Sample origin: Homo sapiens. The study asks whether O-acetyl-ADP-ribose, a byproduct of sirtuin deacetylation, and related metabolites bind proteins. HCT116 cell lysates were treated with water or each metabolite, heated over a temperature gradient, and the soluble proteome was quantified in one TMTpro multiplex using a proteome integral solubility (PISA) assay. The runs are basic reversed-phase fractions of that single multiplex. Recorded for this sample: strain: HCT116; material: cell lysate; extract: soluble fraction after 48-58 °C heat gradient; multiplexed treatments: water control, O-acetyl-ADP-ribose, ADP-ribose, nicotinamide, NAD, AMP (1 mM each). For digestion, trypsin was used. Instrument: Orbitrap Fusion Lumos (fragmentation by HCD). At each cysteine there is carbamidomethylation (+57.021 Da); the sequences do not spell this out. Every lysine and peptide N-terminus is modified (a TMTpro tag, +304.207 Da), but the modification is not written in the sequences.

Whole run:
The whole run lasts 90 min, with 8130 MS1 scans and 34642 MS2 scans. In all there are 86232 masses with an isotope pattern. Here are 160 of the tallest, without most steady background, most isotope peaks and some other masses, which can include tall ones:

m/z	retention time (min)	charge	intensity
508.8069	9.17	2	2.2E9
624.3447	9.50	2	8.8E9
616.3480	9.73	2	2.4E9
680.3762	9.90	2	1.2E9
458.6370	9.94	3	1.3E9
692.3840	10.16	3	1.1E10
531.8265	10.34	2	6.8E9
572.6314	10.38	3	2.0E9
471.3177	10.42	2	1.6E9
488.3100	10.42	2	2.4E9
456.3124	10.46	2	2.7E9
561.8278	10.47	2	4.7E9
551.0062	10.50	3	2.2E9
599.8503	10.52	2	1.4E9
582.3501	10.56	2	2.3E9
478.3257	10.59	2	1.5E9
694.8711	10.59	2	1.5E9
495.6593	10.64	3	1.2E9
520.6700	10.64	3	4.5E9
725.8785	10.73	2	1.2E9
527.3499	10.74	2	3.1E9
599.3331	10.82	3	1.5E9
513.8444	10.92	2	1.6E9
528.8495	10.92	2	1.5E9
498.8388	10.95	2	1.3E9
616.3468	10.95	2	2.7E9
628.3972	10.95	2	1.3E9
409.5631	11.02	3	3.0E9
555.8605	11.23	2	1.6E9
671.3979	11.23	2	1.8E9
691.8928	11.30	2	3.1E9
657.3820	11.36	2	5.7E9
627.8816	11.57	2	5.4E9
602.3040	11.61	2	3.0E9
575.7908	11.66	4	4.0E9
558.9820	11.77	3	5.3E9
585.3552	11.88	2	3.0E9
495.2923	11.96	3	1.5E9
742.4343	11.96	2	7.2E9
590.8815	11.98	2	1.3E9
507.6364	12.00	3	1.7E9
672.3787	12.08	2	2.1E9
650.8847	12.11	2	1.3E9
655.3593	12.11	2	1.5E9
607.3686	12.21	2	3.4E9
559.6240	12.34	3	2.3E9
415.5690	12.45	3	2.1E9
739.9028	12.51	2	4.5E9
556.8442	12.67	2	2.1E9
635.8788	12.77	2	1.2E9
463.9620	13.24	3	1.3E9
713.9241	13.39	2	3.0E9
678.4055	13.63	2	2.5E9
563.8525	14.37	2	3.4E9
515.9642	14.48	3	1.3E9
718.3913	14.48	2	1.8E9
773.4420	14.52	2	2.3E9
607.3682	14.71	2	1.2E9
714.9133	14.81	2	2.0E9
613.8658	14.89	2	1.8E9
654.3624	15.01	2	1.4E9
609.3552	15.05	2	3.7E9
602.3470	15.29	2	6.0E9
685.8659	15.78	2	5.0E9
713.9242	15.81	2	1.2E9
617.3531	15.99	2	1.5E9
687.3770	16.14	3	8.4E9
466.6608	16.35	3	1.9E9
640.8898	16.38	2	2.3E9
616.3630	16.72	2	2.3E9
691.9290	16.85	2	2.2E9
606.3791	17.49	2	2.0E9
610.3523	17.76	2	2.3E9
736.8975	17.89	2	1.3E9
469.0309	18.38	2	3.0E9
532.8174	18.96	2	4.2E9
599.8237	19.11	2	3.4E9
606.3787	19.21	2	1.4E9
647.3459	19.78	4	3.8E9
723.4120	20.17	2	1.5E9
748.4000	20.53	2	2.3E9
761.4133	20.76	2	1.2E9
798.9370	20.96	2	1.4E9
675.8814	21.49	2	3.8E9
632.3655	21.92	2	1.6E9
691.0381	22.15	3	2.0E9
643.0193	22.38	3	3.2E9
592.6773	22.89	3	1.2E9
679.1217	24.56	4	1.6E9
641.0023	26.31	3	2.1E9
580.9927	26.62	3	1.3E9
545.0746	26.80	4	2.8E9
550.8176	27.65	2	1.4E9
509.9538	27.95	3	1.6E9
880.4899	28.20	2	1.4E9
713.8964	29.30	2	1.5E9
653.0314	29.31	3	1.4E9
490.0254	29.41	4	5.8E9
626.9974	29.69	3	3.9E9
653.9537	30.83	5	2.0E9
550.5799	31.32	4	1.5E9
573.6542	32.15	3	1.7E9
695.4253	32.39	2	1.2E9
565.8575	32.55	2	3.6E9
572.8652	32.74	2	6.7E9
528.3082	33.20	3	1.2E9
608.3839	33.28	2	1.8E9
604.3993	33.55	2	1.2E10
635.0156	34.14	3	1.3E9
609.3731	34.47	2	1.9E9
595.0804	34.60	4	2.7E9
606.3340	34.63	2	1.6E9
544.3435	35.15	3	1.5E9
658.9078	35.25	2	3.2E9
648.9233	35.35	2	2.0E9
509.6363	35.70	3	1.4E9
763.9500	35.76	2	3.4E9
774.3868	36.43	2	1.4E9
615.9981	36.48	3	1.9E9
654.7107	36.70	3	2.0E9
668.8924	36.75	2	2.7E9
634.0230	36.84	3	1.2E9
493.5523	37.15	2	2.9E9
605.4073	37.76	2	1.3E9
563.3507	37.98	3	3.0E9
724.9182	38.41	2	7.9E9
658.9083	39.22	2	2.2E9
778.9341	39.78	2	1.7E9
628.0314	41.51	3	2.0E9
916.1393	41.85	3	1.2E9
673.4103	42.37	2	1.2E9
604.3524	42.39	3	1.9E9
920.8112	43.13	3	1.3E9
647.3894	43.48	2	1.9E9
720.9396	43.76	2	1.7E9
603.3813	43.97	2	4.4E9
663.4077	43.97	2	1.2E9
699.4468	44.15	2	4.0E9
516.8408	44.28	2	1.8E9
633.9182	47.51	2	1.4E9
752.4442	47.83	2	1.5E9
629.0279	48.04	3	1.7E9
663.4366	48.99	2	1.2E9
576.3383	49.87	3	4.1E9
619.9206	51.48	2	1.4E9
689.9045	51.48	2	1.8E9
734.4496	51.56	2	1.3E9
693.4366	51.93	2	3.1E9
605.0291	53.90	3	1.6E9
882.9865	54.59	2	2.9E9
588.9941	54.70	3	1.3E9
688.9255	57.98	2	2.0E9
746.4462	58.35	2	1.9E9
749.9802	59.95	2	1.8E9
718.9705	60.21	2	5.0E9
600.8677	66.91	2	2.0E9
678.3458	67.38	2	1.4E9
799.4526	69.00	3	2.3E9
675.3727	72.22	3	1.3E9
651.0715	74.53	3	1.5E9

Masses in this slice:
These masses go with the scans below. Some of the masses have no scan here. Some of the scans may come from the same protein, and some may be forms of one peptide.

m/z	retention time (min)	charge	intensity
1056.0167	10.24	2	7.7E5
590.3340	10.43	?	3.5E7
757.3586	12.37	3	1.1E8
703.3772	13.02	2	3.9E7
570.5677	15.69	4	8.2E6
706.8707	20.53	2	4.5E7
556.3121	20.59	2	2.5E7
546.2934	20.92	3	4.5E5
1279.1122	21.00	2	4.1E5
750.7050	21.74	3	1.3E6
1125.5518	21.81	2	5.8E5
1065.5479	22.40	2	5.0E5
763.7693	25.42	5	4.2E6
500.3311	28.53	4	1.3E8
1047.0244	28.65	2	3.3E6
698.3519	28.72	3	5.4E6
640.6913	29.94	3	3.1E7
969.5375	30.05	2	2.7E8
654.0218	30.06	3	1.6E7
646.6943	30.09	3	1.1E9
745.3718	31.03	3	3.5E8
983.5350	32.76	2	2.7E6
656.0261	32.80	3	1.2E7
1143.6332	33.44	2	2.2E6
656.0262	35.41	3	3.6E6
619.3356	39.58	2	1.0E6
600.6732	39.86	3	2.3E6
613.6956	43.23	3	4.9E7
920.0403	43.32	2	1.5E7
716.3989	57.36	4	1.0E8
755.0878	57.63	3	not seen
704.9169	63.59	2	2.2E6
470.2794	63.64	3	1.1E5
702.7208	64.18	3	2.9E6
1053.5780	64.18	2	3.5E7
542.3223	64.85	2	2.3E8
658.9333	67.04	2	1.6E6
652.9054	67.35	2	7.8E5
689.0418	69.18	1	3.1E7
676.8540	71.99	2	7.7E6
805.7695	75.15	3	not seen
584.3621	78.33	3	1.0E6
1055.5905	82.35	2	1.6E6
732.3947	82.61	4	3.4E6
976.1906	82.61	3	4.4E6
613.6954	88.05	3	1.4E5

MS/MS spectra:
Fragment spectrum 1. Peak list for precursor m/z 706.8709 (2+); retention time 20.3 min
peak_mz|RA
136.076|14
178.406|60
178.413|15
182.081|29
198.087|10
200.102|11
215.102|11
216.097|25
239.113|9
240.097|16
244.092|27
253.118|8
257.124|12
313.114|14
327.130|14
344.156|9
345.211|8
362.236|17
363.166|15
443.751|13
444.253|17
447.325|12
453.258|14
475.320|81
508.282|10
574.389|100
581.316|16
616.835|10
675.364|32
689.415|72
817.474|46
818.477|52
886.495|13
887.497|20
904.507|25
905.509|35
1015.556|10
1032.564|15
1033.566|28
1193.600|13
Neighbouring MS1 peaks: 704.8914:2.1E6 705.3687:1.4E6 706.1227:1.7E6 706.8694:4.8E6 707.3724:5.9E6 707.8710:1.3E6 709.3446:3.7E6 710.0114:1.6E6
Matched peaks: 182.081 is y1 +Y, 253.118 is y2 +A, 362.236 is b1 +G, 475.320 is b2 +I, 574.389 is b3 +V, 689.415 is b4 +D, 817.474 is b5 +Q, 904.507 is b6 +S, 1032.564 is b7 +Q, 363.166 is y3-H2O, 886.495 is b6-H2O, 447.325 is a2, 198.087 is int QS-H2O, 200.102 is int QA, 215.102 is int VD, 216.097 is int QS, 244.092 is int DQ, 257.124 is int QQ, 344.156 is int QSQ, 136.076 is immonium Y
Sequence: GIVDQSQQAY (99%)

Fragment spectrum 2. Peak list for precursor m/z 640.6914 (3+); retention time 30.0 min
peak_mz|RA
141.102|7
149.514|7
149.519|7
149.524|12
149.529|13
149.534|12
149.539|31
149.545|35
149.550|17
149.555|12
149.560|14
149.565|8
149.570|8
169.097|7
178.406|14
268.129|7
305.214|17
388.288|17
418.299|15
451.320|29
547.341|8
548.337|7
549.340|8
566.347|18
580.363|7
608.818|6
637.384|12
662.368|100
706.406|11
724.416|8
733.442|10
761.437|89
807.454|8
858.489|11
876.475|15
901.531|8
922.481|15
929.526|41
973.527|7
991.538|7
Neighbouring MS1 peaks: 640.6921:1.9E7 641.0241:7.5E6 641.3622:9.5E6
Matched peaks: 451.320 is y1 +K, 566.347 is y2 +D, 637.384 is y3 +A, 724.416 is y4 +S, 807.454 is y5 +T[-18.0106], 991.538 is y7 +PS, 418.299 is b1 +I, 547.341 is b2 +E, 662.368 is b3 +D, 761.437 is b4 +V, 858.489 is b5 +P, 929.526 is b6 +A, 548.337 is y2-H2O, 706.406 is y4-H2O, 876.475 is y6-H2O, 973.527 is y7-H2O, 733.442 is a4, 901.531 is a6, 141.102 is int PA-CO, 169.097 is int PA, 268.129 is int PST[-18.0106], 305.214 is intact tag
Sequence: IEDVPAPST[-18.0106]SADK (65%) / IEDVPAPSTS[-18.0106]ADK (10%) / IEDVPAPS[-18.0106]TSADK (10%)

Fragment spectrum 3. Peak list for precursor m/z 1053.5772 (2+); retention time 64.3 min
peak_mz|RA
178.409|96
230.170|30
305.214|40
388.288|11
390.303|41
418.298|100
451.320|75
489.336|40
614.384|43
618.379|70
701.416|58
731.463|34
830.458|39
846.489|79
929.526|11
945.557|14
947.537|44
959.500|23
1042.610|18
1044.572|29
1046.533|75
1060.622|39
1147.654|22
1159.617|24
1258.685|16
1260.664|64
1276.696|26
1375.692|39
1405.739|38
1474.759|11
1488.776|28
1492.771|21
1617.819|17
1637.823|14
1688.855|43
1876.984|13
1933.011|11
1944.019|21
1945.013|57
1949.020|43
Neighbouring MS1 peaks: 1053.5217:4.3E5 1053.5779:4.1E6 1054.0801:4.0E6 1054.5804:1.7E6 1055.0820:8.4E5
Matched peaks: 451.320 is y1 +K, 614.384 is y2 +Y, 701.416 is y3 +S, 830.458 is y4 +E, 959.500 is y5 +E, 1046.533 is y6 +S, 1159.617 is y7 +L, 1260.664 is y8 +T, 1375.692 is y9 +D, 1488.776 is y10 +L, 1617.819 is y11 +E, 1688.855 is y12 +A, 418.298 is b1 +I, 489.336 is b2 +A, 618.379 is b3 +E, 731.463 is b4 +L, 846.489 is b5 +D, 947.537 is b6 +T, 1060.622 is b7 +L, 1147.654 is b8 +S, 1276.696 is b9 +E, 1405.739 is b10 +E, 1492.771 is b11 +S, 929.526 is b6-H2O, 1042.610 is b7-H2O, 1258.685 is b9-H2O, 1474.759 is b11-H2O, 1637.823 is b12-H2O, 390.303 is a1, 1044.572 is p-H2O 2+, 305.214 is intact tag
Sequence: IAELDTLSEESYK (99%)

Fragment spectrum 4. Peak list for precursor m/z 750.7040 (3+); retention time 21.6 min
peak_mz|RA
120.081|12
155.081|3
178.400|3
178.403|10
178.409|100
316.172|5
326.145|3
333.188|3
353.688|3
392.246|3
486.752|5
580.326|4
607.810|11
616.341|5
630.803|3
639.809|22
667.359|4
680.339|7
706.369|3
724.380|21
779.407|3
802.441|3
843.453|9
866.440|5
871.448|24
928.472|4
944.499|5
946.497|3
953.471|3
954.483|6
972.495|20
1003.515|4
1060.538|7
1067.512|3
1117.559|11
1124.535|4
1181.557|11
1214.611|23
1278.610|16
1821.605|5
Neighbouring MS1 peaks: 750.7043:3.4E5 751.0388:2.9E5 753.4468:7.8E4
Matched peaks: 333.188 is y3 +ASR, 680.339 is y6 +SM[+15.9949]I, 779.407 is y7 +V, 866.440 is y8 +S, 953.471 is y9 +S, 1067.512 is y11 +GG, 1124.535 is y12 +G, 1181.557 is y13 +G, 1278.610 is y14 +P, 639.809 is y14 2+, 392.246 is b1 +S, 580.326 is b3 +ST, 667.359 is b4 +S, 724.380 is b5 +G, 871.448 is b6 +F, 972.495 is b7 +T, 616.341 is y6-CH4SO, 802.441 is y8-CH4SO, 946.497 is y10-CH4SO, 1003.515 is y11-CH4SO, 1060.538 is y12-CH4SO, 1117.559 is y13-CH4SO, 1214.611 is y14-CH4SO, 607.810 is y14-CH4SO 2+, 630.803 is y14-H2O 2+, 706.369 is b5-H2O, 954.483 is b7-H2O, 843.453 is a6, 944.499 is a7, 155.081 is int PG, 326.145 is int PGGGG, 120.081 is immonium F
Sequence: SSTSGFTPGGGGSSVSM[+15.9949]IASR (99%)

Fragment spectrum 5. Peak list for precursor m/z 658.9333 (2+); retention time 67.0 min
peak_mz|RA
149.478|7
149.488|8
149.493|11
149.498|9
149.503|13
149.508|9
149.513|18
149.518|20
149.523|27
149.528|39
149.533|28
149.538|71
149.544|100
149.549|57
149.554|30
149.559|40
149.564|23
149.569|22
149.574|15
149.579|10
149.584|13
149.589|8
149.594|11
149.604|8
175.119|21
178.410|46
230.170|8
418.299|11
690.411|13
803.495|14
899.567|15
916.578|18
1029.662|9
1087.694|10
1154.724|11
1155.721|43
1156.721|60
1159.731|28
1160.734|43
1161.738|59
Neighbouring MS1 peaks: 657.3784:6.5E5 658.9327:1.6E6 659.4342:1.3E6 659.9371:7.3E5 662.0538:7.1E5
Matched peaks: 175.119 is y1 +R, 899.567 is y8, 418.299 is b1 +L, 690.411 is b4 +SQG, 803.495 is b5 +I, 916.578 is b6 +L, 1029.662 is b7 +I
Sequence: LSQGILIIR (90%)

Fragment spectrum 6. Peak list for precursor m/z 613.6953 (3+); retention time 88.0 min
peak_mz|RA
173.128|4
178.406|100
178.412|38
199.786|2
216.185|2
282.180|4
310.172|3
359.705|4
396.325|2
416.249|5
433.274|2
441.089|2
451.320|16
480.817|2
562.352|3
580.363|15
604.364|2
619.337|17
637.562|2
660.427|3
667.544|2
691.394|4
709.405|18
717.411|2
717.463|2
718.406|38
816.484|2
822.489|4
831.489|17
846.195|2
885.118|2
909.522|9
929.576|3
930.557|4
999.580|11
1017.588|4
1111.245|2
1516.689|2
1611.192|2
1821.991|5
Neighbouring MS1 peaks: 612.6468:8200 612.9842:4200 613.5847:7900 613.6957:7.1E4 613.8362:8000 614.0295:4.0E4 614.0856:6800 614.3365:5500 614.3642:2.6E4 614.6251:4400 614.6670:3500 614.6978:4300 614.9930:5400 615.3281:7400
Matched peaks: 451.320 is y1 +K, 580.363 is y2 +E, 709.405 is y3 +E, 822.489 is y4 +I, 909.522 is y5 +S, 433.274 is b1 +Q, 619.337 is b3 +GE, 718.406 is b4 +V, 831.489 is b5 +I, 930.557 is b6 +V, 1017.588 is b7 +S, 562.352 is y2-H2O, 691.394 is y3-H2O, 999.580 is b7-H2O
Sequence: QGEVIVSIEEK (99%)

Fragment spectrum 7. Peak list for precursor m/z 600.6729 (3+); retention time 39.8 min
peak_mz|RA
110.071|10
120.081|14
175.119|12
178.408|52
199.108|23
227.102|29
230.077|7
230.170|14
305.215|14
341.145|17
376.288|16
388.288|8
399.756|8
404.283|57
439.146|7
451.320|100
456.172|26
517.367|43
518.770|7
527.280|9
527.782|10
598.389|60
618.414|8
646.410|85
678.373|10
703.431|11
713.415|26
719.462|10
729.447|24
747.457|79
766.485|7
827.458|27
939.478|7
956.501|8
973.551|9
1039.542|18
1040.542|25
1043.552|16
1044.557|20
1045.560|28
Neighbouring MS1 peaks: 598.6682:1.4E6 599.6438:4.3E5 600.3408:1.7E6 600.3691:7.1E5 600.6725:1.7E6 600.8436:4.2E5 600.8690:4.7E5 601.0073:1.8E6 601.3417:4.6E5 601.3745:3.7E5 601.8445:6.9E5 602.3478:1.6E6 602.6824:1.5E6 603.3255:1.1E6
Matched peaks: 451.320 is y1 +K, 598.389 is y2 +F, 713.415 is y3 +D, 827.458 is y4 +N, 956.501 is y5 +E, 527.280 is y6 2+ +P, 404.283 is b1 +V, 517.367 is b2 +I, 646.410 is b3 +E, 747.457 is b4 +T, 973.551 is b6 +PE, 939.478 is y5-NH3, 518.770 is y6-NH3 2+, 729.447 is b4-H2O, 376.288 is a1, 618.414 is a3, 719.462 is a4, 199.108 is int TP, 227.102 is int PE, 230.077 is int ND, 341.145 is int PEN, 456.172 is int PEND, 120.081 is immonium F, 305.215 is intact tag, 527.782 is y6 2+ M+1
Sequence: VIETPENDFK (99%)

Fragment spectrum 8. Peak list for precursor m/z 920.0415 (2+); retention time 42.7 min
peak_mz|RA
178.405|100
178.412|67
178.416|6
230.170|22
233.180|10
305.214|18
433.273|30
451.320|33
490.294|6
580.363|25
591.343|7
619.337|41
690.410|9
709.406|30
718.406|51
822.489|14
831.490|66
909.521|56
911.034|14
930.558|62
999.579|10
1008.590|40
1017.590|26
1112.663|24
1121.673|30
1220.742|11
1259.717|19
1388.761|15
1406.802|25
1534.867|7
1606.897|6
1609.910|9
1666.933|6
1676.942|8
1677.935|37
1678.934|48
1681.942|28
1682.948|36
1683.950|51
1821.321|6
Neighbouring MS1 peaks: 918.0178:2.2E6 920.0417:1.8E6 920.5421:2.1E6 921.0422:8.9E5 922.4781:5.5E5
The same neutral mass as scan 6, at another charge, but 45 min earlier. Shared peaks include that scan's b5, b6, b7, y1, y2, y3, y4 and y5.
Matched peaks: 451.320 is y1 +K, 580.363 is y2 +E, 709.406 is y3 +E, 822.489 is y4 +I, 909.521 is y5 +S, 1008.590 is y6 +V, 1121.673 is y7 +I, 1220.742 is y8 +V, 1406.802 is y10 +GE, 433.273 is b1 +Q, 490.294 is b2 +G, 619.337 is b3 +E, 718.406 is b4 +V, 831.490 is b5 +I, 930.558 is b6 +V, 1017.590 is b7 +S, 1259.717 is b9 +IE, 1388.761 is b10 +E, 999.579 is b7-H2O, 1112.663 is b8-H2O, 591.343 is a3, 690.410 is a4, 911.034 is p-H2O 2+, 305.214 is intact tag
Sequence: QGEVIVSIEEK (99%)

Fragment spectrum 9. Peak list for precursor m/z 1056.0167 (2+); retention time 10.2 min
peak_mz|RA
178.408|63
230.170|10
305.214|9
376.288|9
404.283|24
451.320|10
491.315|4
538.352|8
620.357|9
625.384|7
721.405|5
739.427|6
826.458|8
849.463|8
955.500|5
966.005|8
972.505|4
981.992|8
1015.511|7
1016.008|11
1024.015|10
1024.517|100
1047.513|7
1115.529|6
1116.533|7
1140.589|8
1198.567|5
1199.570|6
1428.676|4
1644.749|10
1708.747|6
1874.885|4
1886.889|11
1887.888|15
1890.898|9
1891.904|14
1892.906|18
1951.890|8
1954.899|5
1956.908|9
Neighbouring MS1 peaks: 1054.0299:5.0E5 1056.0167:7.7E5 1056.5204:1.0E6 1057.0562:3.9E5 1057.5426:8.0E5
Matched peaks: 451.320 is y1 +K, 538.352 is y2 +S, 625.384 is y3 +S, 739.427 is y4 +N, 826.458 is y5 +S, 955.500 is y6 +E, 1115.529 is y7 +C, 404.283 is b1 +V, 491.315 is b2 +S, 620.357 is b3 +E, 721.405 is b4 +T, 849.463 is b5 +Q, 1198.567 is y8-CH4SO, 376.288 is a1, 1024.015 is p-CH4SO 2+, 305.214 is intact tag, 1116.533 is y7 M+1, 1199.570 is y8-CH4SO M+1
Sequence: VSETQM[+15.9949]CESNSSK (99%)

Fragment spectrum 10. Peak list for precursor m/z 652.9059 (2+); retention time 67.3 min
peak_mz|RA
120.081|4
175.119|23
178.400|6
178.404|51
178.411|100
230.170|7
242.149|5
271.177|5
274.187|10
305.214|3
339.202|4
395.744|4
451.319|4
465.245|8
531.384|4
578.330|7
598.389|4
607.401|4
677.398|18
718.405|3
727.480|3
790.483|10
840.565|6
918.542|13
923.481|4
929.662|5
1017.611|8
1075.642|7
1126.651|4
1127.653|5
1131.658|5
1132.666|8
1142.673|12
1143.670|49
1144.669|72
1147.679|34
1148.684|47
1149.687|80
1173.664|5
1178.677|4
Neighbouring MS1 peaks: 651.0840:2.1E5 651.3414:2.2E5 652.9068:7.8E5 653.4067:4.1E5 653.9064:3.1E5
Matched peaks: 175.119 is y1 +R, 727.480 is y6, 840.565 is y7 +I, 465.245 is b1 +C, 578.330 is b2 +I, 677.398 is b3 +V, 790.483 is b4 +L, 918.542 is b5 +Q, 1017.611 is b6 +V, 271.177 is y2-NH3, 305.214 is intact tag
Sequence: CIVLQVLR (99%)

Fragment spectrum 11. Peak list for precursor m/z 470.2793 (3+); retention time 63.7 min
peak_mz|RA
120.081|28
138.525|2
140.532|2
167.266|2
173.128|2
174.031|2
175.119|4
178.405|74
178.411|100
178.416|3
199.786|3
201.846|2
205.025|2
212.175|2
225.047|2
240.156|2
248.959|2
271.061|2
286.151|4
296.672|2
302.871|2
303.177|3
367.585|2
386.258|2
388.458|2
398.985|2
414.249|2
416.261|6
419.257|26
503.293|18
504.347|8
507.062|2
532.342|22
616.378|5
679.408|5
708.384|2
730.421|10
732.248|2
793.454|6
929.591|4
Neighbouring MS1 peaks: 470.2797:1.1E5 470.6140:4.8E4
Matched peaks: 175.119 is y1 +R, 303.177 is y2 +Q, 416.261 is y3 +L, 503.293 is y4 +S, 616.378 is y5 +I, 730.421 is y6 +N, 419.257 is b1 +N, 532.342 is b2 +I, 679.408 is b3 +F, 793.454 is b4 +N, 286.151 is y2-NH3, 504.347 is a2, 120.081 is immonium F
Sequence: NIFNISLQR (99%)

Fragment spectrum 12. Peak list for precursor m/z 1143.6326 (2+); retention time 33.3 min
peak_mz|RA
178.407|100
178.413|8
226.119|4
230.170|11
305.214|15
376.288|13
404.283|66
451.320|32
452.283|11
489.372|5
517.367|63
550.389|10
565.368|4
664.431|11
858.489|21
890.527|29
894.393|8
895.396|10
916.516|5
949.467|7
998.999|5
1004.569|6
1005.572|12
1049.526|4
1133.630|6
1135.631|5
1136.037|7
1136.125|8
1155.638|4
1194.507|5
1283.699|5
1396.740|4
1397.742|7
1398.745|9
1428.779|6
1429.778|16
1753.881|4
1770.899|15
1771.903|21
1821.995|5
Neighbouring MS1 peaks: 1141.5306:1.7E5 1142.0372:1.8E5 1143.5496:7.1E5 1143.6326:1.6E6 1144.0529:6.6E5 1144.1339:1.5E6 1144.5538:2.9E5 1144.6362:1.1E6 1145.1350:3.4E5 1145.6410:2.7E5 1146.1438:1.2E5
Matched peaks: 451.320 is y1 +K, 550.389 is y2 +V, 664.431 is y3 +N, 890.527 is y5 +PE, 1004.569 is y6 +N, 1428.779 is y11, 404.283 is b1 +V, 517.367 is b2 +I, 858.489 is b5 +PED, 1396.740 is b11, 376.288 is a1, 489.372 is a2, 226.119 is int GPA, 305.214 is intact tag
Sequence: VIPEDGPAAQNPENVK (99%)

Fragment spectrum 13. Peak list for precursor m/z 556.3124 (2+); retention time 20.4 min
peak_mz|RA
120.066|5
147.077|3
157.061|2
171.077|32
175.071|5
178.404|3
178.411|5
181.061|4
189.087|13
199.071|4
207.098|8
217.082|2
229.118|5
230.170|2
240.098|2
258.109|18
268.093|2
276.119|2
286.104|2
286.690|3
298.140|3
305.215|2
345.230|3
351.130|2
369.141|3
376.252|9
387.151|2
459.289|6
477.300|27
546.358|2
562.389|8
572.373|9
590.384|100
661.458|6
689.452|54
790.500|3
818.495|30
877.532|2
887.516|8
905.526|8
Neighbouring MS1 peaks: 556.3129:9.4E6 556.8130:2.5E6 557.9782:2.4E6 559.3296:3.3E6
Matched peaks: 120.066 is y1 +T, 207.098 is y2 +S, 376.252 is b1 +A, 477.300 is b2 +T, 590.384 is b3 +L, 689.452 is b4 +V, 818.495 is b5 +E, 905.526 is b6 +S, 189.087 is y2-H2O, 276.119 is y3-H2O, 459.289 is b2-H2O, 572.373 is b3-H2O, 887.516 is b6-H2O, 562.389 is a3, 661.458 is a4, 790.500 is a5, 877.532 is a6, 147.077 is int SS-CO, 157.061 is int SS-H2O, 175.071 is int SS, 199.071 is int ES-H2O, 217.082 is int ES, 229.118 is int VE, 305.215 is intact tag
Sequence: ATLVESST (99%)

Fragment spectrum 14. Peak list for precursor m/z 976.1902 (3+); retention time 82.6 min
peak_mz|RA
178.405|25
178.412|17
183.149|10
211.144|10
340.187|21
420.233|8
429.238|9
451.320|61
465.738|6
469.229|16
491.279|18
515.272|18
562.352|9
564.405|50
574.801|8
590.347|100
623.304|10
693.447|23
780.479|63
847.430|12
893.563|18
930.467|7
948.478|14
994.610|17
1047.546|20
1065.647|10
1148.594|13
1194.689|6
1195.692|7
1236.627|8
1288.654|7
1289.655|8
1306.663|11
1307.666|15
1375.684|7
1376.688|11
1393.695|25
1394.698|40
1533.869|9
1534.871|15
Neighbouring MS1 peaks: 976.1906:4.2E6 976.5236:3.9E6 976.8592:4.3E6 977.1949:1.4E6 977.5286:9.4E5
Matched peaks: 451.320 is y1 +K, 564.405 is y2 +L, 693.447 is y3 +E, 780.479 is y4 +S, 893.563 is y5 +L, 994.610 is y6 +T, 1065.647 is y7 +A, 1194.689 is y8 +E, 1533.869 is y11 +PLE, 491.279 is b2 +GE, 590.347 is b3 +V, 847.430 is b5 +PC, 948.478 is b6 +T, 1047.546 is b7 +V, 1148.594 is b8 +T, 1306.663 is b10 +SA, 1393.695 is b11 +S, 930.467 is b6-H2O, 1288.654 is b10-H2O, 1375.684 is b11-H2O, 562.352 is a3, 183.149 is int PL-CO, 211.144 is int PL, 340.187 is int PLE, 469.229 is int PLEE, 1195.692 is y8 M+1, 1289.655 is b10-H2O M+1, 1307.666 is b10 M+1, 1376.688 is b11-H2O M+1, 1394.698 is b11 M+1, 1534.871 is y11 M+1
Sequence: GEVPCTVTSASPLEEATLSELK (99%)

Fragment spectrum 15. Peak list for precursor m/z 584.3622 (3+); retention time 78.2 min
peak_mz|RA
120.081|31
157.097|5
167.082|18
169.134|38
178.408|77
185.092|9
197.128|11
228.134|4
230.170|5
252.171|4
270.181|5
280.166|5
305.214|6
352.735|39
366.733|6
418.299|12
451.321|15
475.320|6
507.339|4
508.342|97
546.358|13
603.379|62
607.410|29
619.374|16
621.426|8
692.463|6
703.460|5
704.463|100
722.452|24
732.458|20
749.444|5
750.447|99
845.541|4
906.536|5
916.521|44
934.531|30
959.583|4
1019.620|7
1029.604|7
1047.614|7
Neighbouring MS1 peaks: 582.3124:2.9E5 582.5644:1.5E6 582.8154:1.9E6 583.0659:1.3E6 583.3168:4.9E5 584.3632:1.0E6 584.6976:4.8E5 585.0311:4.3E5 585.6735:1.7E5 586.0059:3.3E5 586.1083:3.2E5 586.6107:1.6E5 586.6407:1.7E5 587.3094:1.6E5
Matched peaks: 451.321 is y1 +K, 508.342 is y2 +G, 607.410 is y3 +V, 704.463 is y4 +P, 352.735 is y4 2+, 418.299 is b1 +L, 475.320 is b2 +G, 546.358 is b3 +A, 603.379 is b4 +G, 750.447 is b5 +F, 934.531 is b7 +PS, 1047.614 is b8 +I, 916.521 is b7-H2O, 1029.604 is b8-H2O, 722.452 is a5, 906.536 is a7, 1019.620 is a8, 157.097 is int VG, 167.082 is int PS-H2O, 169.134 is int PV-CO, 185.092 is int PS, 197.128 is int PV, 120.081 is immonium F, 305.214 is intact tag
Sequence: LGAGFPSIPVGK (99%)

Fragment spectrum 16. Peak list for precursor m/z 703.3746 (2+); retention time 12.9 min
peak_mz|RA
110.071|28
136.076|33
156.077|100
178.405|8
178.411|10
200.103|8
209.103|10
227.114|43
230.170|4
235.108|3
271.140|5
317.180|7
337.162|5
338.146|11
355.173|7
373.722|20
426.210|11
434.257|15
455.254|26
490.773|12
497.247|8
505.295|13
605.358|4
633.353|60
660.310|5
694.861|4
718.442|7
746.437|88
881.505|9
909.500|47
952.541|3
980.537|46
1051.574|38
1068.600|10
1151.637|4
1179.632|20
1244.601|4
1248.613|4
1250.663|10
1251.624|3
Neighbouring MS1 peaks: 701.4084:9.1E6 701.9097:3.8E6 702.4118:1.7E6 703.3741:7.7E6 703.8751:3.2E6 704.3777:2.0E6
Matched peaks: 156.077 is y1 +H, 227.114 is y2 +A, 355.173 is y3 +Q, 426.210 is y4 +A, 497.247 is y5 +A, 660.310 is y6 +Y, 434.257 is b1 +E, 505.295 is b2 +A, 633.353 is b3 +Q, 746.437 is b4 +L, 909.500 is b5 +Y, 980.537 is b6 +A, 1051.574 is b7 +A, 1179.632 is b8 +Q, 1250.663 is b9 +A, 209.103 is y2-H2O, 337.162 is y3-H2O, 338.146 is y3-NH3, 605.358 is a3, 718.442 is a4, 881.505 is a5, 952.541 is a6, 1151.637 is a8, 694.861 is p-NH3 2+, 200.103 is int AQ, 235.108 is int YA, 271.140 is int AAQ, 110.071 is immonium H, 136.076 is immonium Y
Sequence: EAQLYAAQAH (99%)

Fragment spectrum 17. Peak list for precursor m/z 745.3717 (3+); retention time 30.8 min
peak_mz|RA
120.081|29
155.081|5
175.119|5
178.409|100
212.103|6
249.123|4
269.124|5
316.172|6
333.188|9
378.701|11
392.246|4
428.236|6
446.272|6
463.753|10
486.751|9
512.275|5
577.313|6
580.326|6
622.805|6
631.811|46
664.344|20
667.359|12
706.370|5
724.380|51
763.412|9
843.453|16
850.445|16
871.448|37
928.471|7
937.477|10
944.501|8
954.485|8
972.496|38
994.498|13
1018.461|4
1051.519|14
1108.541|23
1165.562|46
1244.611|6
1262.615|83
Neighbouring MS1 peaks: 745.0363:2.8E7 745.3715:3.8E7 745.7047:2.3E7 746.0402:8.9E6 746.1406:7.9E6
Compared with scan 4, the neutral mass is about 16.00 Da lighter. Recurring here: scan 4's b1, b3, b4, b5, b6, b7 and y3. Moved by the same mass: that scan's y6 to 664.344, y7 to 763.412, y8 to 850.445, y9 to 937.477, y11 to 1051.519.
Matched peaks: 175.119 is y1 +R, 333.188 is y3 +AS, 446.272 is y4 +I, 577.313 is y5 +M, 664.344 is y6 +S, 763.412 is y7 +V, 850.445 is y8 +S, 937.477 is y9 +S, 994.498 is y10 +G, 1051.519 is y11 +G, 1108.541 is y12 +G, 1165.562 is y13 +G, 1262.615 is y14 +P, 631.811 is y14 2+, 392.246 is b1 +S, 580.326 is b3 +ST, 667.359 is b4 +S, 724.380 is b5 +G, 871.448 is b6 +F, 972.496 is b7 +T, 1244.611 is y14-H2O, 622.805 is y14-H2O 2+, 706.370 is b5-H2O, 954.485 is b7-H2O, 843.453 is a6, 944.501 is a7, 155.081 is int PG, 212.103 is int PGG, 249.123 is int FT, 269.124 is int PGGG, 120.081 is immonium F
Sequence: SSTSGFTPGGGGSSVSMIASR (99%)

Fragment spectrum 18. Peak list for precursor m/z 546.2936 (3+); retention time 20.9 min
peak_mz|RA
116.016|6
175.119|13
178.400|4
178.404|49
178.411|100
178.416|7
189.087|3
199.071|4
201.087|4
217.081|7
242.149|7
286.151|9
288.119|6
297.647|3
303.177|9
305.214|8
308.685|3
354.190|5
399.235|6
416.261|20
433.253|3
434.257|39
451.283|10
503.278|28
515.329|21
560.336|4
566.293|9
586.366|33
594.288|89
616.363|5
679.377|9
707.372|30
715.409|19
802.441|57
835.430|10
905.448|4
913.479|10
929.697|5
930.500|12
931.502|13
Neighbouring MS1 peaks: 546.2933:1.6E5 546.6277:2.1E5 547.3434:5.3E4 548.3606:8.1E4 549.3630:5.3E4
Matched peaks: 175.119 is y1 +R, 303.177 is y2 +Q, 416.261 is y3 +L, 515.329 is y4 +V, 586.366 is y5 +A, 715.409 is y6 +E, 802.441 is y7 +S, 930.500 is y8 +Q, 434.257 is b1 +E, 594.288 is b2 +C, 707.372 is b3 +L, 835.430 is b4 +Q, 286.151 is y2-NH3, 399.235 is y3-NH3, 913.479 is y8-NH3, 566.293 is a2, 679.377 is a3, 189.087 is int SE-CO, 199.071 is int SE-H2O, 201.087 is int EA, 217.081 is int SE, 242.149 is int LQ, 288.119 is int SEA, 305.214 is intact tag, 931.502 is y8 M+1
Sequence: ECLQSEAVLQR (99%)

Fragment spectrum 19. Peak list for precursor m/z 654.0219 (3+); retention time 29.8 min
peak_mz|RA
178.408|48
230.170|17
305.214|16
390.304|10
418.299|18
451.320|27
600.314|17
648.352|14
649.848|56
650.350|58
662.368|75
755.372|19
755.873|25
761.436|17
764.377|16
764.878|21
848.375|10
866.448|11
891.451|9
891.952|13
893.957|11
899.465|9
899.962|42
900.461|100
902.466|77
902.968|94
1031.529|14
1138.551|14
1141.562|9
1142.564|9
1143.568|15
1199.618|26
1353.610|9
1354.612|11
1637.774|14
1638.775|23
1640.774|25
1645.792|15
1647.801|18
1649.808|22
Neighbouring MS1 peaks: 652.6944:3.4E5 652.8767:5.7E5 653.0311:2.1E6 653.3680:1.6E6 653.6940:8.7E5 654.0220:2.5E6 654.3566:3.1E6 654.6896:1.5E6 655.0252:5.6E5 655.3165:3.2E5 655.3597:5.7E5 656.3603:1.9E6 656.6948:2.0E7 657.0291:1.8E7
Matched peaks: 451.320 is y1 +K, 1031.529 is y7, 1199.618 is y9 +PA, 600.314 is y9 2+, 649.848 is y10 2+ +V, 418.299 is b1 +I, 662.368 is b3 +ED, 761.436 is b4 +V, 390.304 is a1, 648.352 is p-NH3 3+, 305.214 is intact tag, 650.350 is y10 2+ M+1
Sequence: IEDVPAPSTSADK + a sodium ion in place of a proton (+21.982 Da) (site open) (40%)

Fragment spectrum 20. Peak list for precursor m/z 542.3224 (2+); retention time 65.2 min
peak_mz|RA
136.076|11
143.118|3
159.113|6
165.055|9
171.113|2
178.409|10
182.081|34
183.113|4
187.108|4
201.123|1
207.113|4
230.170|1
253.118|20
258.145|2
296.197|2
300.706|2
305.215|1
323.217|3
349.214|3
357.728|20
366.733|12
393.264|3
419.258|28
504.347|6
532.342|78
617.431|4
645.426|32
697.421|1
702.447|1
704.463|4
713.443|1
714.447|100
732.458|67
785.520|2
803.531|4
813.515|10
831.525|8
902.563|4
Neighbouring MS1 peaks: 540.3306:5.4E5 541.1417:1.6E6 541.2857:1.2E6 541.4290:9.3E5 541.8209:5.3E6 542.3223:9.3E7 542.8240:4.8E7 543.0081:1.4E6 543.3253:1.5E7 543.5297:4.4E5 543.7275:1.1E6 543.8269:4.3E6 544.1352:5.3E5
Matched peaks: 182.081 is y1 +Y, 253.118 is y2 +A, 419.258 is b1 +N, 532.342 is b2 +L, 645.426 is b3 +L, 732.458 is b4 +S, 831.525 is b5 +V, 902.563 is b6 +A, 714.447 is b4-H2O, 813.515 is b5-H2O, 504.347 is a2, 617.431 is a3, 704.463 is a4, 803.531 is a5, 143.118 is int VA-CO, 159.113 is int SV-CO, 171.113 is int VA, 183.113 is int LS-H2O, 187.108 is int SV, 201.123 is int LS, 258.145 is int SVA, 136.076 is immonium Y, 305.215 is intact tag
Sequence: NLLSVAY (99%)

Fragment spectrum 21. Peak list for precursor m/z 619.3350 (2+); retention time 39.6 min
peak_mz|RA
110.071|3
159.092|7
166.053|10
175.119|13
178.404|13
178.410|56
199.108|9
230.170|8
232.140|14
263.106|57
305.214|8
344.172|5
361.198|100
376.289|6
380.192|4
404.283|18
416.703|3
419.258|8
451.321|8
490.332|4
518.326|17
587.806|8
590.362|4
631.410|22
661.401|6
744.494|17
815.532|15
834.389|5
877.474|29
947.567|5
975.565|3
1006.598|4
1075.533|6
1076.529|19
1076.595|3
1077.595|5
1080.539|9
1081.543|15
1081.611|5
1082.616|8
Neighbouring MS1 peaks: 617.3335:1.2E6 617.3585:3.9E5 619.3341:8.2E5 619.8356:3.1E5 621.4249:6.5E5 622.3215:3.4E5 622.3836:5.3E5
Matched peaks: 166.053 is y1 +M[+15.9949], 263.106 is y2 +P, 419.258 is b1 +N, 518.326 is b2 +V, 631.410 is b3 +L, 744.494 is b4 +L, 815.532 is b5 +A, 975.565 is b6 +C, 199.108 is y2-CH4SO, 490.332 is a2, 947.567 is a6, 305.214 is intact tag
Sequence: NVLLACPM[+15.9949] (99%)

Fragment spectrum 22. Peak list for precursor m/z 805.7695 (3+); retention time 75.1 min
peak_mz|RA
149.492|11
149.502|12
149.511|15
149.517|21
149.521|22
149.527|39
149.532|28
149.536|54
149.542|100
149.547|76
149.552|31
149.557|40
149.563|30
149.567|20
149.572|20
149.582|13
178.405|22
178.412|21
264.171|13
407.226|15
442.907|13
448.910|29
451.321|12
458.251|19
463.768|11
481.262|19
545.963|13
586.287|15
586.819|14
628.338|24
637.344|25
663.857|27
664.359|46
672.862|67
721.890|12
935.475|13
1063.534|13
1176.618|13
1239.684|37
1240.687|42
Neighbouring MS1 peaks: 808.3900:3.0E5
Matched peaks: 458.251 is y3 +PWR, 1239.684 is y11, 664.359 is b4, 935.475 is b7 +VGD, 1063.534 is b8 +Q, 1176.618 is b9 +L, 1240.687 is y11 M+1
Sequence: GSTNVGDQLPTGQLSVVPWR (85%)

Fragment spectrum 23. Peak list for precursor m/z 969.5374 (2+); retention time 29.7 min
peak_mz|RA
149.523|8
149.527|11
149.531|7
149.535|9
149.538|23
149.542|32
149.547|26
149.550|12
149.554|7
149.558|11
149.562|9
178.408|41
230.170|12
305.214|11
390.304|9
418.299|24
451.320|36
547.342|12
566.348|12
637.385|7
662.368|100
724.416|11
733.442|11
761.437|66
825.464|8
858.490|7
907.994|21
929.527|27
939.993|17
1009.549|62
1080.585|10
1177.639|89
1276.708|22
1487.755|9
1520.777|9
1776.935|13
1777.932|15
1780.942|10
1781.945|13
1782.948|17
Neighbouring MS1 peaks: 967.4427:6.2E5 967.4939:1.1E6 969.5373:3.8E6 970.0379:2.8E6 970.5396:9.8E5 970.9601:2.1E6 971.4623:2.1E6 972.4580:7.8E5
Matched peaks: 451.320 is y1 +K, 566.348 is y2 +D, 637.385 is y3 +A, 724.416 is y4 +S, 825.464 is y5 +T, 1009.549 is y7 +PS, 1080.585 is y8 +A, 1177.639 is y9 +P, 1276.708 is y10 +V, 1520.777 is y12 +ED, 418.299 is b1 +I, 547.342 is b2 +E, 662.368 is b3 +D, 761.437 is b4 +V, 858.490 is b5 +P, 929.527 is b6 +A, 1487.755 is b12, 390.304 is a1, 733.442 is a4, 305.214 is intact tag
Sequence: IEDVPAPSTSADK (99%)

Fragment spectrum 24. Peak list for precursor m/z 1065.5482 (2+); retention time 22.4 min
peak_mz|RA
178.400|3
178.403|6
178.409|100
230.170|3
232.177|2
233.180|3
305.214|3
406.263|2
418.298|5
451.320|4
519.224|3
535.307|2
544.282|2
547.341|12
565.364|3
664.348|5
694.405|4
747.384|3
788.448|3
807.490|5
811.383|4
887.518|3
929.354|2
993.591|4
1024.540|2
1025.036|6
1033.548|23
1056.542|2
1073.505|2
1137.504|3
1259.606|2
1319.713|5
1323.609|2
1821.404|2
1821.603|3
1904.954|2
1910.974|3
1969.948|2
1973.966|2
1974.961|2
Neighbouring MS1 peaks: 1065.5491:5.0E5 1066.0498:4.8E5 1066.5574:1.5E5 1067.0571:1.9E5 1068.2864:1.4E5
Matched peaks: 451.320 is y1 +K, 565.364 is y2 +N, 694.405 is y3 +E, 807.490 is y4 +L, 993.591 is y6 +SV, 1319.713 is y9 +PND, 406.263 is b1 +T, 535.307 is b2 +E, 664.348 is b3 +E, 811.383 is b4 +M[+15.9949], 1137.504 is b7 +PND, 1323.609 is b9 +SV, 747.384 is b4-CH4SO, 1073.505 is b7-CH4SO, 1259.606 is b9-CH4SO, 1033.548 is p-CH4SO 2+, 1056.542 is p-H2O 2+, 305.214 is intact tag
Sequence: TEEM[+15.9949]PNDSVLENK (99%)

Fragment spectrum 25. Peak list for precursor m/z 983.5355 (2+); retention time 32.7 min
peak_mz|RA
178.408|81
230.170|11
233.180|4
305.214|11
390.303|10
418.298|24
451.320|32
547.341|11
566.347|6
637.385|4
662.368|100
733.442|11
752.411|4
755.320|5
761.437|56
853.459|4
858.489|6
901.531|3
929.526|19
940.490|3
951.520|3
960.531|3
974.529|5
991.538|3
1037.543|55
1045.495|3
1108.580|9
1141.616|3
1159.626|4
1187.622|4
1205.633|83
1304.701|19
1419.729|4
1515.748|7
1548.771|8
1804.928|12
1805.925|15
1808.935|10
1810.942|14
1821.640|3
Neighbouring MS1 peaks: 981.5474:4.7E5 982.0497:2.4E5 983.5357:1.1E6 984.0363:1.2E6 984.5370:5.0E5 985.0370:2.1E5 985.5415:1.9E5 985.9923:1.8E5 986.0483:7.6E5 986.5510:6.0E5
Relative to scan 23, this peptide measures about 28.00 Da heavier. Shared peaks include scan 23's b2, b3, b4, b5, b6, y1, y2 and y3. Moved by the same mass: that scan's b12 to 1515.748, y4 to 752.411, y5 to 853.459, y7 to 1037.543, y8 to 1108.580.
Matched peaks: 451.320 is y1 +K, 566.347 is y2 +D, 637.385 is y3 +A, 752.411 is y4 +S[+27.9949], 853.459 is y5 +T, 940.490 is y6 +S, 1037.543 is y7 +P, 1108.580 is y8 +A, 1205.633 is y9 +P, 1304.701 is y10 +V, 1419.729 is y11 +D, 1548.771 is y12 +E, 418.298 is b1 +I, 547.341 is b2 +E, 662.368 is b3 +D, 761.437 is b4 +V, 858.489 is b5 +P, 929.526 is b6 +A, 1515.748 is b12, 1187.622 is y9-H2O, 390.303 is a1, 733.442 is a4, 901.531 is a6, 974.529 is p-H2O 2+, 305.214 is intact tag
Sequence: IEDVPAPSTS[+27.9949]ADK (90%)

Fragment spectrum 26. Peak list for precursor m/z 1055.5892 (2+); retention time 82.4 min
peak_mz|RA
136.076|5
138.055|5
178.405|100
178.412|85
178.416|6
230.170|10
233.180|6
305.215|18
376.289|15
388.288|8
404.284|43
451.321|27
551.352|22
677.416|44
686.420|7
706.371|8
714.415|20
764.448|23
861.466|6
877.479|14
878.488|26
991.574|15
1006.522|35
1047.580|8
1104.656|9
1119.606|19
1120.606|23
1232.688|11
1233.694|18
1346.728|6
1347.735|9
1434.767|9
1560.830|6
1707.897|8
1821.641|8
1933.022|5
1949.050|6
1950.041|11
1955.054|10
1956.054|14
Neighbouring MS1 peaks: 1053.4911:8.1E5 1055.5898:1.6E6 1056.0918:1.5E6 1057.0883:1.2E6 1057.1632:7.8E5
Matched peaks: 451.321 is y1 +K, 677.416 is y3 +PE, 764.448 is y4 +S, 878.488 is y5 +N, 991.574 is y6 +L, 1104.656 is y7 +I, 1233.694 is y8 +E, 404.284 is b1 +V, 551.352 is b2 +F, 714.415 is b3 +Y, 877.479 is b4 +Y, 1006.522 is b5 +E, 1119.606 is b6 +I, 1232.688 is b7 +L, 1346.728 is b8 +N, 861.466 is y5-NH3, 376.289 is a1, 686.420 is a3, 136.076 is immonium Y, 305.215 is intact tag, 1120.606 is b6 M+1, 1347.735 is b8 M+1
Sequence: VFYYEILNSPEK (99%)

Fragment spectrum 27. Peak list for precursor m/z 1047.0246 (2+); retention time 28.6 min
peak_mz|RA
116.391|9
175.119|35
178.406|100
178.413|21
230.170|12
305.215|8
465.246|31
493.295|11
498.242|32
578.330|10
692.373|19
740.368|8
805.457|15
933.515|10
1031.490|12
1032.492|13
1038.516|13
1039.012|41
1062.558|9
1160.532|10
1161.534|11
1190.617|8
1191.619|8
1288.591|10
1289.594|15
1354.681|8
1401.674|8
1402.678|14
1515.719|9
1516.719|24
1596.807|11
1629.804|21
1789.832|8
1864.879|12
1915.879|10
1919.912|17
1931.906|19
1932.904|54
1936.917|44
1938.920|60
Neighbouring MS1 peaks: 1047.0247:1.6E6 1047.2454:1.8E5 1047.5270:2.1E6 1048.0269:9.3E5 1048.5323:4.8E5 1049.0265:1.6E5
Matched peaks: 175.119 is y1 +R, 498.242 is y4 +AHD, 740.368 is y6 +LE, 1031.490 is y8 +QY, 1160.532 is y9 +E, 1288.591 is y10 +Q, 1401.674 is y11 +L, 1515.719 is y12 +N, 465.246 is b1 +C, 578.330 is b2 +L, 692.373 is b3 +N, 805.457 is b4 +L, 933.515 is b5 +Q, 1062.558 is b6 +E, 1190.617 is b7 +Q, 1038.516 is p-NH3 2+, 305.215 is intact tag, 1032.492 is y8 M+1, 1161.534 is y9 M+1, 1191.619 is b7 M+1, 1289.594 is y10 M+1
Sequence: CLNLQEQYLEAHDR (99%)

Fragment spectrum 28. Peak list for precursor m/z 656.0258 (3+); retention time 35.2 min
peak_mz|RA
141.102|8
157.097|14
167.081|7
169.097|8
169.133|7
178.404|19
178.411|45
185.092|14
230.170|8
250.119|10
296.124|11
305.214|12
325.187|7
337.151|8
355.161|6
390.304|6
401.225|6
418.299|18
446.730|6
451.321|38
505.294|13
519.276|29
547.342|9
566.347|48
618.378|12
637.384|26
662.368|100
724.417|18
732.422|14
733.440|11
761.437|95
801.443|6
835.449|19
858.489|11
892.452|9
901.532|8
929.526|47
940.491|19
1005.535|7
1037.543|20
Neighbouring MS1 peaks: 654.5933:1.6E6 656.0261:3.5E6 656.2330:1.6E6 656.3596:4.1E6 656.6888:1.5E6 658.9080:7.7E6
The same neutral mass as scan 25, in a different charge state, but 3 min later. A modification may sit on another residue here, which would move the fragments between the two sites. The peaks in common include scan 25's b4, b5, b6, y1, y2, y3, y6 and y7.
Matched peaks: 451.321 is y1 +K, 566.347 is y2 +D, 637.384 is y3 +A, 724.417 is y4 +S, 940.491 is y6 +ST[+27.9949], 1037.543 is y7 +P, 519.276 is y7 2+, 418.299 is b1 +I, 547.342 is b2 +E, 662.368 is b3 +D, 761.437 is b4 +V, 858.489 is b5 +P, 929.526 is b6 +A, 835.449 is y5-H2O, 390.304 is a1, 733.440 is a4, 901.532 is a6, 141.102 is int PA-CO, 157.097 is int PS-CO, 167.081 is int PS-H2O, 169.097 is int PA, 185.092 is int PS, 305.214 is intact tag
Sequence: IEDVPAPST[+27.9949]SADK (50%) / IEDVPAPS[+27.9949]TSADK (35%)

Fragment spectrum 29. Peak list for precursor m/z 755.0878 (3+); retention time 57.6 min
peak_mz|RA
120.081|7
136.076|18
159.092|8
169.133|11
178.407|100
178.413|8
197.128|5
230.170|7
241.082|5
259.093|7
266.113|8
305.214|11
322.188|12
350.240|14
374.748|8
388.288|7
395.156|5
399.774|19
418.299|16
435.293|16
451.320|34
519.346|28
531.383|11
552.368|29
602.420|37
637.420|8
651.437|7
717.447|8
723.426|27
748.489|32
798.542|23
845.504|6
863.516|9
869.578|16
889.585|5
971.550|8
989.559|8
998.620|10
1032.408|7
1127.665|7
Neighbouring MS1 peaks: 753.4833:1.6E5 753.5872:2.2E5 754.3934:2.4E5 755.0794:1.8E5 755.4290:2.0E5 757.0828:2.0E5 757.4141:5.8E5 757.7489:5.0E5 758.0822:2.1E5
Matched peaks: 451.320 is y1 +K, 552.368 is y2 +T, 651.437 is y3 +V, 748.489 is y4 +P, 374.748 is y4 2+, 863.516 is y5 +D, 418.299 is b1 +L, 519.346 is b2 +T, 717.447 is b4 +PT, 845.504 is b5 +Q, 989.559 is b7 +GS, 971.550 is b7-H2O, 120.081 is immonium F, 136.076 is immonium Y, 305.214 is intact tag
Sequence: LTPTQGSYTFDPVTK (99%)

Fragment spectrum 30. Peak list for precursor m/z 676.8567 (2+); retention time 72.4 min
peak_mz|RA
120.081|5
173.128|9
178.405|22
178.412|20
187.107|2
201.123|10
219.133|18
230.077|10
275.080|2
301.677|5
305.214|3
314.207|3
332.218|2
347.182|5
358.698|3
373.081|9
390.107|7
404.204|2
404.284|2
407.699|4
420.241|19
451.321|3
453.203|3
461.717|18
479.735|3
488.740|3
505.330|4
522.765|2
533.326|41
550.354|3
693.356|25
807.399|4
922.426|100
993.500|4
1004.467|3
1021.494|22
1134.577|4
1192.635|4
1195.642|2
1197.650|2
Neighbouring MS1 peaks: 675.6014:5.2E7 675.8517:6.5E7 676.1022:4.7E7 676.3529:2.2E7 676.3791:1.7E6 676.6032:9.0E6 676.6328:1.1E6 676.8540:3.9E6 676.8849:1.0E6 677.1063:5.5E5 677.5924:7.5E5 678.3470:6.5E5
Matched peaks: 219.133 is y2 +SL, 332.218 is y3 +L, 420.241 is b1 +D, 533.326 is b2 +I, 693.356 is b3 +C, 807.399 is b4 +N, 922.426 is b5 +D, 1021.494 is b6 +V, 1134.577 is b7 +L, 201.123 is y2-H2O, 314.207 is y3-H2O, 1004.467 is b6-NH3, 505.330 is a2, 993.500 is a6, 230.077 is int ND, 275.080 is int CN, 390.107 is int CND, 305.214 is intact tag
Sequence: DICNDVLSL (99%)

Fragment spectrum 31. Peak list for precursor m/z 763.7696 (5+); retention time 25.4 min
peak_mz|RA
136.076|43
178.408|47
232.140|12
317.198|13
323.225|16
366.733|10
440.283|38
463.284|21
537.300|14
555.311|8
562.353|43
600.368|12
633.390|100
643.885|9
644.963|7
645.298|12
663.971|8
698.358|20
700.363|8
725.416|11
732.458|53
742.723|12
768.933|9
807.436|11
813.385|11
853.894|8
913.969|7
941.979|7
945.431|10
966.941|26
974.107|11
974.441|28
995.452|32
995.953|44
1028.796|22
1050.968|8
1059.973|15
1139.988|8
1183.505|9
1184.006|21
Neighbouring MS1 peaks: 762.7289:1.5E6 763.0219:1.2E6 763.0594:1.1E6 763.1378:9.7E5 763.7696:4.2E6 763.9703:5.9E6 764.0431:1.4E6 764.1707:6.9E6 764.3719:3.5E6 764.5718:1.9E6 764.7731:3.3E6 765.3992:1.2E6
Matched peaks: none made
Sequence: unknown

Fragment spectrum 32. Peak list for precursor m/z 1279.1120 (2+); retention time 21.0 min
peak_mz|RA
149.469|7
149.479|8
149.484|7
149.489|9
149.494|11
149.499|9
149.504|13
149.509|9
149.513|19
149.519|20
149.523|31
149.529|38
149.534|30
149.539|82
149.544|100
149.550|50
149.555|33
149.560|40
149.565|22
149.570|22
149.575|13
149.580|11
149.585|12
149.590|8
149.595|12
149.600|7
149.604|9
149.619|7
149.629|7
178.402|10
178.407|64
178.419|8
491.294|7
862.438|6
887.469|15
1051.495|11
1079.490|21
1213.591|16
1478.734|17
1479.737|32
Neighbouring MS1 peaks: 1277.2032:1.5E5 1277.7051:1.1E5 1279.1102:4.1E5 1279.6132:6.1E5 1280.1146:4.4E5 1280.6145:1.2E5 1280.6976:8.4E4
Matched peaks: 887.469 is y8, 1213.591 is y11 +PND, 1478.734 is y14 +PPA, 491.294 is b1 +W, 862.438 is b4 +ENQ, 1079.490 is b6 +GC, 1051.495 is a6
Sequence: WENQGCPPAPNDNNTLAAQR (90%)

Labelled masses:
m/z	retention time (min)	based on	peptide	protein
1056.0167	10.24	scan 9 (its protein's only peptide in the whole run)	VSETQM[+15.9949]CESNSSK	GPATCH8 (rests on one peptide)
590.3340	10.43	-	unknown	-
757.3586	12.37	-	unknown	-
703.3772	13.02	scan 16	EAQLYAAQAH	NASP
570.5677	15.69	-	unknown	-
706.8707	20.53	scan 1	GIVDQSQQAY	YWHAZ
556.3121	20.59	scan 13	ATLVESST	NASP
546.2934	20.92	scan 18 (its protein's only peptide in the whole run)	ECLQSEAVLQR	TXNDC11 (rests on one peptide)
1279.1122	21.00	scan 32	WENQGCPPAPNDNNTLAAQR	NR1D1
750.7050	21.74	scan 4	SSTSGFTPGGGGSSVSM[+15.9949]IASR	NASP
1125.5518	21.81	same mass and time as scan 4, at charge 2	SSTSGFTPGGGGSSVSM[+15.9949]IASR	NASP
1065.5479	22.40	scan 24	TEEM[+15.9949]PNDSVLENK	NASP
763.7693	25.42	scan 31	unknown	-
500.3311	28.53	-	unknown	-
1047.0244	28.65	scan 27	CLNLQEQYLEAHDR	NASP
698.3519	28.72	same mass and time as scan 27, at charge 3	CLNLQEQYLEAHDR	NASP
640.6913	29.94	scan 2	IEDVPAPST[-18.0106]SADK (site uncertain)	NASP
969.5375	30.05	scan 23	IEDVPAPSTSADK	NASP
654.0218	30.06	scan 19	IEDVPAPSTSADK + a sodium ion in place of a proton (+21.982 Da) (site open) (only a guess)	NASP, if the peptide is right
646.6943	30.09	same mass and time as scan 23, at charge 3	IEDVPAPSTSADK	NASP
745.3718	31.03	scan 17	SSTSGFTPGGGGSSVSMIASR	NASP
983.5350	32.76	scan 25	IEDVPAPSTS[+27.9949]ADK	NASP
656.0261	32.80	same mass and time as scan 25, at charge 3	IEDVPAPSTS[+27.9949]ADK	NASP
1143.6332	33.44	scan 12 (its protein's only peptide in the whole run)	VIPEDGPAAQNPENVK	OGDH (rests on one peptide)
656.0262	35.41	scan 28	IEDVPAPST[+27.9949]SADK (site uncertain)	NASP
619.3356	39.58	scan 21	NVLLACPM[+15.9949]	NR1D1
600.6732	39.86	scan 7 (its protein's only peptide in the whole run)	VIETPENDFK	NSRP1 (rests on one peptide)
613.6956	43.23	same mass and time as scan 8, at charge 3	QGEVIVSIEEK	NASP
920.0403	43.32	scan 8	QGEVIVSIEEK	NASP
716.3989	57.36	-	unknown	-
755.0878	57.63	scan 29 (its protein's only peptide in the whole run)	LTPTQGSYTFDPVTK	AP3M1 (rests on one peptide)
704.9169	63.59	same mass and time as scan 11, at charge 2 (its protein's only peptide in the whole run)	NIFNISLQR	NAT1 (rests on one peptide)
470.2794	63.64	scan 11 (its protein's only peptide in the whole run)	NIFNISLQR	NAT1 (rests on one peptide)
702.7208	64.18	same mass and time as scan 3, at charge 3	IAELDTLSEESYK	YWHAZ (or a close relative)
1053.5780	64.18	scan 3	IAELDTLSEESYK	YWHAZ (or a close relative)
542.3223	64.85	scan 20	NLLSVAY	YWHAZ (or a close relative)
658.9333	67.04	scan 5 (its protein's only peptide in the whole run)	LSQGILIIR	YJU2B (rests on one peptide)
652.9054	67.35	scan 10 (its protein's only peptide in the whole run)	CIVLQVLR	CDK10 (rests on one peptide)
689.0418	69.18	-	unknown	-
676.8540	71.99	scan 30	DICNDVLSL	YWHAZ
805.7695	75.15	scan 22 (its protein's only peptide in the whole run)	GSTNVGDQLPTGQLSVVPWR	AP3M2 (rests on one peptide)
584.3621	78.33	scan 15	LGAGFPSIPVGK	LSM14B
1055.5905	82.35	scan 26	VFYYEILNSPEK	YWHAZ (or a close relative)
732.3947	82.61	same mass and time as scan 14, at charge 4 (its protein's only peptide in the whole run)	GEVPCTVTSASPLEEATLSELK	ATP5PO (rests on one peptide)
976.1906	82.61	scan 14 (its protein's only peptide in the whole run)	GEVPCTVTSASPLEEATLSELK	ATP5PO (rests on one peptide)
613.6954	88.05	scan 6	QGEVIVSIEEK	NASP

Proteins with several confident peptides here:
- Scans 1, 3, 20, 26 and 30: 5 peptides of 14-3-3 protein zeta/delta (YWHAZ, P63104). These scans cover residues 42-48, 92-100, 140-149, 176-187 and 200-212 of its 245 residues. 3 of the peptides could also come from a close relative.
- Scans 2, 4, 6, 8, 13, 16, 17, 23, 24, 25, 27 and 28: 7 peptides of Nuclear autoantigenic sperm protein (NASP, P49321). These scans cover residues 21-33, 263-273, 490-502, 536-545, 568-581 and 672-697 of its 788 residues. Scan 19 may belong here too.
- Scans 21 and 32: 2 peptides of Nuclear receptor subfamily 1 group D member 1 (NR1D1, P20393). These scans cover residues 331-350 and 413-420 of its 614 residues.